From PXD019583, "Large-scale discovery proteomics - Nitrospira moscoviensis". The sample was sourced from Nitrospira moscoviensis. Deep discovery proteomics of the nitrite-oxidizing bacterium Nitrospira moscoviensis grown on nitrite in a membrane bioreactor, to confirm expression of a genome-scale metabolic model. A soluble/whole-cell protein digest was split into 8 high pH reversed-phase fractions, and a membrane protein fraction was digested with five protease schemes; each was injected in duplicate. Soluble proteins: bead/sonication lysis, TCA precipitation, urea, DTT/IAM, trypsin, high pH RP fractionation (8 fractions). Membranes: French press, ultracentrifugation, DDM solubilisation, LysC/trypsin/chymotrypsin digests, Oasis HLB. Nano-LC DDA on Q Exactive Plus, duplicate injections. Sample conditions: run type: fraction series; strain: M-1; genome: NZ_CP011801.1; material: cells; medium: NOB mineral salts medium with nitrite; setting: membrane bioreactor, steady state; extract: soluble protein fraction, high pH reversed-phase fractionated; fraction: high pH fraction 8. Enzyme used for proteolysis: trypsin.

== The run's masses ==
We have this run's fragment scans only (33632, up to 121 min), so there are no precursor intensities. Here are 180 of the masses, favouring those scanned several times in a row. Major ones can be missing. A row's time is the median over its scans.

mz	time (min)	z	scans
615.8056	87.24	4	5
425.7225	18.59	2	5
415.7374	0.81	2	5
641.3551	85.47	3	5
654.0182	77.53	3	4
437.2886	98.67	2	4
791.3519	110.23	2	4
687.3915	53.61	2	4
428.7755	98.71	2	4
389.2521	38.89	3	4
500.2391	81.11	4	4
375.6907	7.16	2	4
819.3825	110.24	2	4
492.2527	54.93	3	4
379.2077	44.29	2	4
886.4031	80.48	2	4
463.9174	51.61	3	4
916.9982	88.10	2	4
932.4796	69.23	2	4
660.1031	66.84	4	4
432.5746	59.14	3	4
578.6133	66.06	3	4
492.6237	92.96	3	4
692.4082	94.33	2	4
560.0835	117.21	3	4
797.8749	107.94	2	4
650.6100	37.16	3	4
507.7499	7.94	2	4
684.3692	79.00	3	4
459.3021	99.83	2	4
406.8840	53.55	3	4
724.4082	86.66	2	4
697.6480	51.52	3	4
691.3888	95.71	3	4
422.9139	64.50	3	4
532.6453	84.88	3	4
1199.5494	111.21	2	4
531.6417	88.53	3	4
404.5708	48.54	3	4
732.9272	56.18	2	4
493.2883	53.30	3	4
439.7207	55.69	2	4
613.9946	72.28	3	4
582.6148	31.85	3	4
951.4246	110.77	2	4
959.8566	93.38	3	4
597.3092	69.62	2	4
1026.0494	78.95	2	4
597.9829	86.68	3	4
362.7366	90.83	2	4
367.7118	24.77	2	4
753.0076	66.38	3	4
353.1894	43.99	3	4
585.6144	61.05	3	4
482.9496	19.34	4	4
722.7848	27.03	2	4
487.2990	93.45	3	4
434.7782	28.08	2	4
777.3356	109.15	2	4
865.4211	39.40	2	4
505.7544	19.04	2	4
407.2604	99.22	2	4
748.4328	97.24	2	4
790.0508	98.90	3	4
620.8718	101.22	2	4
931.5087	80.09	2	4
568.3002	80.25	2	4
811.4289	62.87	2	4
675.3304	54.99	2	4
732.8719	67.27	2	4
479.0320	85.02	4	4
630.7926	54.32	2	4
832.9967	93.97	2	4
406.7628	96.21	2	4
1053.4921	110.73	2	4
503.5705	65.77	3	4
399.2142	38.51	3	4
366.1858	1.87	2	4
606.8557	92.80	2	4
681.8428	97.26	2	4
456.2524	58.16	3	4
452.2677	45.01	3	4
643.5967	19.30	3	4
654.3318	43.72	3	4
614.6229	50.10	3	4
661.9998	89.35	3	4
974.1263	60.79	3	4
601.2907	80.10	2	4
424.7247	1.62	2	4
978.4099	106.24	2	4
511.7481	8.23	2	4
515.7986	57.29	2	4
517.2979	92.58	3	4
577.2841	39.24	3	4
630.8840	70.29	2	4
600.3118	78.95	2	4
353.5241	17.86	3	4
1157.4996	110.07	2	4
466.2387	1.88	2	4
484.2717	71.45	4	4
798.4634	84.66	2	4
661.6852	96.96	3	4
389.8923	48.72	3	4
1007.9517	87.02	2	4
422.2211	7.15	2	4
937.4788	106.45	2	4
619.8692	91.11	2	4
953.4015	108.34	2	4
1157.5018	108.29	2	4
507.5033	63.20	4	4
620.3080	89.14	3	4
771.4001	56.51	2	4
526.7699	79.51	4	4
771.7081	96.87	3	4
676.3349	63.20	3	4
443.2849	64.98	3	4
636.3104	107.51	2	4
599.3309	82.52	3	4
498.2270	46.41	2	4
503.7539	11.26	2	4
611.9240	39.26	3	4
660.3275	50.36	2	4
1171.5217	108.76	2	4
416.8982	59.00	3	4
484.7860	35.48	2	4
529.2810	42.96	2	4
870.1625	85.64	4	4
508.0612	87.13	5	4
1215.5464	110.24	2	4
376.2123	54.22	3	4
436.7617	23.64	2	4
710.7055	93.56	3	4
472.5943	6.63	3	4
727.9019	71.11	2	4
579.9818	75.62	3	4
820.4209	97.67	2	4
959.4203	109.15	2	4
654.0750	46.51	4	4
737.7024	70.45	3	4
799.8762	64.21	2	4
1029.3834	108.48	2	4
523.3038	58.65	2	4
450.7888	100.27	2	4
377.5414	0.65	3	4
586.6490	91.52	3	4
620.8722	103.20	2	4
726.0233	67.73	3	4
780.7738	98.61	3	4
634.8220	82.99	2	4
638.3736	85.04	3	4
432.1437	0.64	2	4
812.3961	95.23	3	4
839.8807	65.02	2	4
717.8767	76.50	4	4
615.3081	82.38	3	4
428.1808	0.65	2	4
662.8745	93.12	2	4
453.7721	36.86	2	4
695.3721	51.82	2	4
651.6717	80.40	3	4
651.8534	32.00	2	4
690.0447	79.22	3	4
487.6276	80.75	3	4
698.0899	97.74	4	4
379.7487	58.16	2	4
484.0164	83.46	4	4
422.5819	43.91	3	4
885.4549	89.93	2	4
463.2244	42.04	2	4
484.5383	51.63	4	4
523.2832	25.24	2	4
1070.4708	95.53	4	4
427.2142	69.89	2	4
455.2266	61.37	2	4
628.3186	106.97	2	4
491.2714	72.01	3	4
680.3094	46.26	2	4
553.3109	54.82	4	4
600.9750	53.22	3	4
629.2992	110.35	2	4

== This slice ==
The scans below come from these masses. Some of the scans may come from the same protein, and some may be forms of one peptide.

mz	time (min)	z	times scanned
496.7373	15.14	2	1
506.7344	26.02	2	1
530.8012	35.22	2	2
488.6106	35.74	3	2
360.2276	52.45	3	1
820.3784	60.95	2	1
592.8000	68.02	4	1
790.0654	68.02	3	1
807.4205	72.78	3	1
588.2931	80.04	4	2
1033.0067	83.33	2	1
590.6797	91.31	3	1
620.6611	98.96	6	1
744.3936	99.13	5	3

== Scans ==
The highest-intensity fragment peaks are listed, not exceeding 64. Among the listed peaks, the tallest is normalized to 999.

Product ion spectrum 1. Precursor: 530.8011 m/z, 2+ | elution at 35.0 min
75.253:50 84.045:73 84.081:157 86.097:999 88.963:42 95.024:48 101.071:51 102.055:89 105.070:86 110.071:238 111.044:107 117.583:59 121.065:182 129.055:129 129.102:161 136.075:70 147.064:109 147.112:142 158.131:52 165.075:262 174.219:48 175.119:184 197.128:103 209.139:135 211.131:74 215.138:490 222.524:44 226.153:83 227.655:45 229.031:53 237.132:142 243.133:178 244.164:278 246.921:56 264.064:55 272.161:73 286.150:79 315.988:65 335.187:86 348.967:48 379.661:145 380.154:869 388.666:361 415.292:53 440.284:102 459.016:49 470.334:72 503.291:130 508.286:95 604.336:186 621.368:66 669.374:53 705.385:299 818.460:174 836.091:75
Leading candidate: EIITTSIQR
How sure: 0.99
From: Ribonuclease Y (rny, A0A0K2GHX4)
Fragment ions: imm E-H2O (84.045) | imm L/I (86.097) | imm Q (101.071) | a1 (102.055) | y1 (175.119) | a2 (215.138) | b2 (243.133) | y2-NH3 (286.150) | y4 (503.291) | y5 (604.336) | y6 (705.385) | y7 (818.460)

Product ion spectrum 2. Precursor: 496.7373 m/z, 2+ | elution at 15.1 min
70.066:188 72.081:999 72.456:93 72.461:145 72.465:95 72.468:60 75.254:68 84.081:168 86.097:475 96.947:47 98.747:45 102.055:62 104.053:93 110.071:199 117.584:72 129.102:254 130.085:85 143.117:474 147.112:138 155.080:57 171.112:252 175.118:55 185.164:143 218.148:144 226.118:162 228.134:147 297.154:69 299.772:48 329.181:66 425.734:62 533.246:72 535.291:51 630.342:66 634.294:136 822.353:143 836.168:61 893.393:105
Leading candidate: VAGMTADEAK
How sure: 0.99
From: Ribonuclease Y (rny, A0A0K2GHX4)
Fragment ions: imm V (72.081) | imm K-NH3 (84.081) | imm E (102.055) | imm M (104.053) | y1-H2O (129.102) | y1-NH3 (130.085) | a2 (143.117) | y1 (147.112) | b2 (171.112) | y2 (218.148) | b3 (228.134) | y3-H2O (329.181) | y5 (533.246) | y6 (634.294) | y8 (822.353) | y9 (893.393)

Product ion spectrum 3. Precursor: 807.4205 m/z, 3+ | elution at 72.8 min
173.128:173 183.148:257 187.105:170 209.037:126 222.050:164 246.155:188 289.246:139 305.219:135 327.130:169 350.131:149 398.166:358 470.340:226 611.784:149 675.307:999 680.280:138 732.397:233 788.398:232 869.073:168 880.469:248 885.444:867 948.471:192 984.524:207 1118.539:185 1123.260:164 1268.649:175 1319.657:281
Leading candidate: VVRDYVSESTISVVPIPNDAMK with an M+1 precursor
How sure: 0.90
From: Ribonuclease Y (rny, A0A0K2GHX4)
Fragment ions: internal-VS (187.105) | internal-PND (327.130) | internal-PNDA (398.166) | y6 (675.307) | b6 (732.397) | y7 (788.398) | y8 (885.444) | b8 (948.471) | b10-H2O (1118.539)

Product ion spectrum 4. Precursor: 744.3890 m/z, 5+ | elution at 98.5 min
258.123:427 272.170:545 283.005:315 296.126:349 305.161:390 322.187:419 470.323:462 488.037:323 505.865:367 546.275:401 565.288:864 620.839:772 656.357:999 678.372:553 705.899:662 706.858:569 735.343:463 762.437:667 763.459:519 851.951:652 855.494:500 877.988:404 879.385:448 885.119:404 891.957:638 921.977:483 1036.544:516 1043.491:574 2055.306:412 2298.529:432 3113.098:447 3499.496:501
Leading candidate: IVNAIAAHHEQVEPIC(cam)PESVLVAAAEALSAARPGAR
How sure: 0.60
From: Ribonuclease Y (rny, A0A0K2GHX4), if the peptide is right
Fragment ions: y13²⁺ (620.839) | y14²⁺ (656.357) | y15²⁺ (705.899) | b13²⁺ (706.858) | y16²⁺ (762.437) | y18²⁺ (855.494) | b16²⁺ (891.957)

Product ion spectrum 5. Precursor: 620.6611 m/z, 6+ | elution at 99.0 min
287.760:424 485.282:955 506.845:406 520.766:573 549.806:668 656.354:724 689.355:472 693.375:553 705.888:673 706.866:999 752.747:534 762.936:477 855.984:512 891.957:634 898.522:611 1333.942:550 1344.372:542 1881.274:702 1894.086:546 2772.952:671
Leading candidate: IVNAIAAHHEQVEPIC(cam)PESVLVAAAEALSAARPGAR with an M+1 precursor
How sure: 0.60
From: Ribonuclease Y (rny, A0A0K2GHX4), if the peptide is right
Fragment ions: y10²⁺ (485.282) | y11²⁺ (549.806) | y14²⁺ (656.354) | y15²⁺ (705.888) | b13²⁺ (706.866) | b16²⁺ (891.957) | y9 (898.522)

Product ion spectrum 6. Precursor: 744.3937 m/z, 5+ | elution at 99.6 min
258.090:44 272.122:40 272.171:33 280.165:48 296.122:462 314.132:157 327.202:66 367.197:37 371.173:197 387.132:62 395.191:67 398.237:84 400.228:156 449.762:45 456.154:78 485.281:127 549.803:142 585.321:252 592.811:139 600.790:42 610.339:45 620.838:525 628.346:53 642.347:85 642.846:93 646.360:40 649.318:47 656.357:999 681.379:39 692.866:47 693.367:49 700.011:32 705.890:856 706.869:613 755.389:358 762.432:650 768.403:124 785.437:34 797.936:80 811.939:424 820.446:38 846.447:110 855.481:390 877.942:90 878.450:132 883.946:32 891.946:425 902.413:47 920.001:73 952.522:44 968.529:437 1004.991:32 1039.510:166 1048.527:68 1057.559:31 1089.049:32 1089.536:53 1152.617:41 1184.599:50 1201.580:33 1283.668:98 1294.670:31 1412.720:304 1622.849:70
Leading candidate: IVNAIAAHHEQVEPIC(cam)PESVLVAAAEALSAARPGAR
How sure: 0.99
From: Ribonuclease Y (rny, A0A0K2GHX4)
Fragment ions: internal-C(cam)P (258.090) | internal-AAE (272.122) | internal-PES-H2O (296.122) | internal-PES (314.132) | b3 (327.202) | internal-PIC(cam) (371.173) | internal-C(cam)PE (387.132) | b4 (398.237) | y4 (400.228) | y9²⁺ (449.762) | y10²⁺ (485.281) | y11²⁺ (549.803) | y12²⁺ (585.321) | b11²⁺ (592.811) | y6-NH3 (610.339) | y13²⁺ (620.838) | b12²⁺ (642.347) | b12²⁺ M+1 (642.846) | y14²⁺ (656.357) | y7-NH3 (681.379) | y15²⁺ (705.890) | b13²⁺ (706.869) | b14²⁺ (755.389) | y16²⁺ (762.432) | y8-NH3 (768.403) | y8 (785.437) | b15²⁺ (811.939) | y18²⁺ (855.481) | b16²⁺ (891.946) | y19²⁺ (920.001) | y10-NH3 (952.522) | y20²⁺ (968.529) | b18²⁺ (1004.991) | b19-H2O²⁺ (1039.510) | b20-H2O²⁺ (1089.049) | b20-NH3²⁺ (1089.536) | y12-NH3 (1152.617) | b11 (1184.599) | b12 (1283.668) | y14-NH3 (1294.670) | b13 (1412.720) | b15 (1622.849)

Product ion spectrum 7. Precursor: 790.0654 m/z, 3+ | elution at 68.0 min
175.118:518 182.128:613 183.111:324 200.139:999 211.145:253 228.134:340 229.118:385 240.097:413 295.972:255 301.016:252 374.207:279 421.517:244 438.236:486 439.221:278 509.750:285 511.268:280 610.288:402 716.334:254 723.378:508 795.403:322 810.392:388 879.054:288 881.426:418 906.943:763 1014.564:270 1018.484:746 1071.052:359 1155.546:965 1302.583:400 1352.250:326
Leading candidate: QVLDVPLYHFHHAGGGFSVMR with an M+1 precursor
How sure: 0.90
From: PepSY domain-containing protein (NITMOv2_1615, A0A0K2GAZ8)
Fragment ions: y1 (175.118) | a2 (200.139) | internal-PL (211.145) | b2 (228.134) | internal-LD (229.118) | internal-PLY (374.207) | b4-H2O (438.236) | b4-NH3 (439.221) | y10²⁺ (509.750) | internal-PLYH (511.268) | y8 (810.392) | y9 (881.426) | y16²⁺ (906.943) | y10 (1018.484) | y11 (1155.546)

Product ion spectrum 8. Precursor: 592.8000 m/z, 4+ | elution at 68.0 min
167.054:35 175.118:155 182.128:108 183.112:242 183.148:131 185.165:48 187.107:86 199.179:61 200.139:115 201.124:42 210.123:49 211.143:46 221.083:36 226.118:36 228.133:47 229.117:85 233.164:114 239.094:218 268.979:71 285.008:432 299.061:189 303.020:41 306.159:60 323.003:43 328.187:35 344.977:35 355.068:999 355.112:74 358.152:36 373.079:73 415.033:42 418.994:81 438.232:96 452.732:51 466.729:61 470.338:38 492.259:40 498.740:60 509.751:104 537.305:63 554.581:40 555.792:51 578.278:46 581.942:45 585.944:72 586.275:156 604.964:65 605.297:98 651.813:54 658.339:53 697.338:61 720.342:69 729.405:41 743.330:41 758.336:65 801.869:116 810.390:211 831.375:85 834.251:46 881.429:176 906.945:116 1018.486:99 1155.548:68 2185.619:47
Leading candidate: QVLDVPLYHFHHAGGGFSVMR with an M+1 precursor
How sure: 0.99
From: PepSY domain-containing protein (NITMOv2_1615, A0A0K2GAZ8)
Fragment ions: y1 (175.118) | a2 (200.139) | b2-H2O (210.123) | b2 (228.133) | y2 (306.159) | internal-VLD (328.187) | b4-H2O (438.232) | y4 (492.259) | y10²⁺ (509.751) | b5-H2O (537.305) | y11²⁺ (578.278) | y16³⁺ (604.964) | y16³⁺ M+1 (605.297) | y12²⁺ (651.813) | internal-PLYHF (658.339) | y13²⁺ (720.342) | y14²⁺ (801.869) | y8 (810.390) | y9 (881.429) | y16²⁺ (906.945) | y10 (1018.486) | y11 (1155.548)

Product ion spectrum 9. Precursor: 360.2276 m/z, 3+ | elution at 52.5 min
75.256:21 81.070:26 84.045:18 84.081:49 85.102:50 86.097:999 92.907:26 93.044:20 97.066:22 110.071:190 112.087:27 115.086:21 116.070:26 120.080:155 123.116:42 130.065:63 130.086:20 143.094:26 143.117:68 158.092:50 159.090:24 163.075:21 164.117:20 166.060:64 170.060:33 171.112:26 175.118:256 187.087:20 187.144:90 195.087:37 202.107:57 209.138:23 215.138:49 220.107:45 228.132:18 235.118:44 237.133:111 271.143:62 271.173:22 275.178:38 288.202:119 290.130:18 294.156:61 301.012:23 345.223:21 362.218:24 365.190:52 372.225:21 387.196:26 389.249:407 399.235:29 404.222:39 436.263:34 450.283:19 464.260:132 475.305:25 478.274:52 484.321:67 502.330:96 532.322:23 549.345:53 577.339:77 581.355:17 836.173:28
Leading candidate: VHGLGLLTLR
How sure: 0.99
From: Cobyric acid synthase (cobQ, A0A0K2GAR5)
Fragment ions: imm L/I (86.097) | imm H (110.071) | imm R-NH3 (112.087) | internal-GL-CO (143.117) | y1-NH3 (158.092) | internal-GL (171.112) | y1 (175.118) | internal-LT-CO (187.144) | internal-HG (195.087) | a2 (209.138) | internal-LT (215.138) | internal-GLG (228.132) | b2 (237.133) | y2-NH3 (271.173) | y2 (288.202) | b3 (294.156) | internal-HGLG (365.190) | y3-NH3 (372.225) | y3 (389.249) | a5 (436.263) | b5 (464.260) | y4-H2O (484.321) | y4 (502.330) | a6 (549.345) | b6 (577.339)

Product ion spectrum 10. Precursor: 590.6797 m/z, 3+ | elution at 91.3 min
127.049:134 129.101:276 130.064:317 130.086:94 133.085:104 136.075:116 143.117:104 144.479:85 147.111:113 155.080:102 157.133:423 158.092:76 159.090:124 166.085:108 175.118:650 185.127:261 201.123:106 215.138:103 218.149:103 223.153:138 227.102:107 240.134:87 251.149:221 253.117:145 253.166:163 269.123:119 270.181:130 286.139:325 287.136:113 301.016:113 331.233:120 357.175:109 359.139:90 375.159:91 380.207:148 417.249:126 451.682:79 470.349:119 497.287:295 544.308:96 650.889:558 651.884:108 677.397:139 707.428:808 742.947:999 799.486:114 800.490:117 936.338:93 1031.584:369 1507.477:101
Leading candidate: GDIALLRPGLSFLIER
How sure: 0.99
From: Cobyric acid synthase (cobQ, A0A0K2GAR5)
Fragment ions: internal-PG (155.080) | internal-IA-CO (157.133) | y1-NH3 (158.092) | y1 (175.118) | internal-IA (185.127) | internal-LS (201.123) | b3 (286.139) | y2-NH3 (287.136) | b4 (357.175) | y3 (417.249) | y11²⁺ (650.889) | y5 (677.397) | y12²⁺ (707.428) | y13²⁺ (742.947) | y14²⁺ (799.486) | y9 (1031.584)

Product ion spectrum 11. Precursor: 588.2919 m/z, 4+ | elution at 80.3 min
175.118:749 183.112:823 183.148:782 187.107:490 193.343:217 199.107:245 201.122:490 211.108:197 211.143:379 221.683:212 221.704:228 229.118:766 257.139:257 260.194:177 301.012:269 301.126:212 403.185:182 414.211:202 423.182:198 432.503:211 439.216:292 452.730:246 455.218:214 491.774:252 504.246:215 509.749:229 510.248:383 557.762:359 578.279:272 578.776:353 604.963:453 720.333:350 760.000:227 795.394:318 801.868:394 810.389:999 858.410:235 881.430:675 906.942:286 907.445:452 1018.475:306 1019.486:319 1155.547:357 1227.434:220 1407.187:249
Leading candidate: (pyro)-QVLDVPLYHFHHAGGGFSVMR
How sure: 0.99
From: PepSY domain-containing protein (NITMOv2_1615, A0A0K2GAZ8)
Fragment ions: y1 (175.118) | a2 (183.112) | internal-PL-CO (183.148) | internal-SV (187.107) | internal-LD-CO (201.122) | b2 (211.108) | internal-PL (211.143) | internal-LD (229.118) | internal-HHAG (403.185) | internal-LYH (414.211) | b4 (439.216) | y10²⁺ (509.749) | y11²⁺ (578.279) | y11²⁺ M+1 (578.776) | y16³⁺ (604.963) | y13²⁺ (720.333) | internal-PLYHFH (795.394) | y14²⁺ (801.868) | y8 (810.389) | y15²⁺ (858.410) | y9 (881.430) | y16²⁺ (906.942) | y16²⁺ M+1 (907.445) | y10 (1018.475) | y10 M+1 (1019.486) | y11 (1155.547)

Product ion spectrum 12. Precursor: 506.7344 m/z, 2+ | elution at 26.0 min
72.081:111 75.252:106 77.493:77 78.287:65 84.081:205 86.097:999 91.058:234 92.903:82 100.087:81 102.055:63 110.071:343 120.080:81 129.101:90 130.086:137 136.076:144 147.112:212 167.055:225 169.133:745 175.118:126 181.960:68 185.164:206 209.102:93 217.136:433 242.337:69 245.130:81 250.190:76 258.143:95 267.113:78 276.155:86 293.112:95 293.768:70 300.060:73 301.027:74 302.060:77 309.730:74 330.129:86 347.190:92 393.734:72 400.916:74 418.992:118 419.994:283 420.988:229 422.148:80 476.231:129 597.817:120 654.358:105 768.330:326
Leading candidate: LMYEEAEK
How sure: 0.99
From: Ribonuclease Y (rny, A0A0K2GHX4)
Fragment ions: imm K-NH3 (84.081) | imm L/I (86.097) | imm E (102.055) | y1-H2O (129.101) | y1-NH3 (130.086) | imm Y (136.076) | y1 (147.112) | a2 (217.136) | b2 (245.130) | y2-H2O (258.143) | y2 (276.155) | internal-EEA (330.129) | y3 (347.190) | y4 (476.231) | y6 (768.330)

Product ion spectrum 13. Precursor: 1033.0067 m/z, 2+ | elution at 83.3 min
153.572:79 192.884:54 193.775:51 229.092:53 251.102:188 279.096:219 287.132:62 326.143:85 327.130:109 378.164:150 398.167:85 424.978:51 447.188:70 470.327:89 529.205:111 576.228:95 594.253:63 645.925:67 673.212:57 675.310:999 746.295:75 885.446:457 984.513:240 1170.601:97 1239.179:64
Leading candidate: DYVSESTISVVPIPNDAMK
How sure: 0.90
From: Ribonuclease Y (rny, A0A0K2GHX4)
Fragment ions: a2 (251.102) | b2 (279.096) | internal-PND (327.130) | b3 (378.164) | internal-PNDA (398.167) | b4-H2O (447.188) | internal-PNDAM (529.205) | b5-H2O (576.228) | y6 (675.310) | y8 (885.446) | y9 (984.513)

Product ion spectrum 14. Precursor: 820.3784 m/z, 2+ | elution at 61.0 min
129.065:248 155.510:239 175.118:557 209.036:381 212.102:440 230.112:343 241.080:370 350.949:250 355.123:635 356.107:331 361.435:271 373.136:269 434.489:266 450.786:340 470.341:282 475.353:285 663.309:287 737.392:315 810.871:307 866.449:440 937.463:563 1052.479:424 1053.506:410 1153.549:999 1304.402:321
Leading candidate: QEDITDAESFQLSR with an M+1 precursor
How sure: 0.90
From: Ribonuclease Y (rny, A0A0K2GHX4)
Fragment ions: y1 (175.118) | a2 (230.112) | b2-NH3 (241.080) | b3-H2O (355.123) | b3-NH3 (356.107) | b3 (373.136) | y6 (737.392) | prec-H2O²⁺ (810.871) | y7 (866.449) | y8 (937.463) | y10 (1153.549)

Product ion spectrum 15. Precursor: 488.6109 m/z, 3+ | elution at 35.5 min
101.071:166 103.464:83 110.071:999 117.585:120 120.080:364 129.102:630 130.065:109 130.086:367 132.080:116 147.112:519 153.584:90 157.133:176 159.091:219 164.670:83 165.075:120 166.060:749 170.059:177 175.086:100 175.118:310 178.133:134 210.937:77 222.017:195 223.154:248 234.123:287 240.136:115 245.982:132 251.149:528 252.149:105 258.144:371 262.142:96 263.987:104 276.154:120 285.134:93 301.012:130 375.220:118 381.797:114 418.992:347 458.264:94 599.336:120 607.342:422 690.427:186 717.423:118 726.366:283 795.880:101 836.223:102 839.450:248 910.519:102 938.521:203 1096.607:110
Leading candidate: IHPTRIEEIVEK
How sure: 0.90
From: Ribonuclease Y (rny, A0A0K2GHX4)
Fragment ions: imm H (110.071) | y1-H2O (129.102) | y1-NH3 (130.086) | y1 (147.112) | a2 (223.154) | b2 (251.149) | y2-H2O (258.144) | y2 (276.154) | y3 (375.220) | y5-H2O (599.336) | y10²⁺ (607.342)

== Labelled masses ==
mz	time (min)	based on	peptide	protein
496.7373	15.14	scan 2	VAGMTADEAK	rny
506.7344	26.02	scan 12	LMYEEAEK	rny
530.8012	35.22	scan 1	EIITTSIQR	rny
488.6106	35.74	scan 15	IHPTRIEEIVEK	rny
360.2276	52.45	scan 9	VHGLGLLTLR	cobQ
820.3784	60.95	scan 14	QEDITDAESFQLSR with an M+1 precursor	rny
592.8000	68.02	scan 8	QVLDVPLYHFHHAGGGFSVMR with an M+1 precursor	PepSY domain-containing protein (A0A0K2GAZ8)
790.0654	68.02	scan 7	QVLDVPLYHFHHAGGGFSVMR with an M+1 precursor	PepSY domain-containing protein (A0A0K2GAZ8)
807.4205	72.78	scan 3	VVRDYVSESTISVVPIPNDAMK with an M+1 precursor	rny
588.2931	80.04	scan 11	(pyro)-QVLDVPLYHFHHAGGGFSVMR	PepSY domain-containing protein (A0A0K2GAZ8)
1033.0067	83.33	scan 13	DYVSESTISVVPIPNDAMK	rny
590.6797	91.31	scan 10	GDIALLRPGLSFLIER	cobQ
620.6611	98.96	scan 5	IVNAIAAHHEQVEPIC(cam)PESVLVAAAEALSAARPGAR with an M+1 precursor (uncertain)	rny, if the peptide is right
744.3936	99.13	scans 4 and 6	IVNAIAAHHEQVEPIC(cam)PESVLVAAAEALSAARPGAR	rny

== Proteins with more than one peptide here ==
- Scans 1, 2, 3, 6, 12, 13, 14 and 15: 8 peptides of Ribonuclease Y (rny, A0A0K2GHX4). These scans cover residues 160-169, 205-235, 292-303, 311-318, 412-447 and 489-502 of its 533 residues. Scans 4 and 5 may belong here too.
- Scans 9 and 10: 2 peptides of Cobyric acid synthase (cobQ, A0A0K2GAR5). These scans cover residues 201-216 and 358-367 of its 512 residues.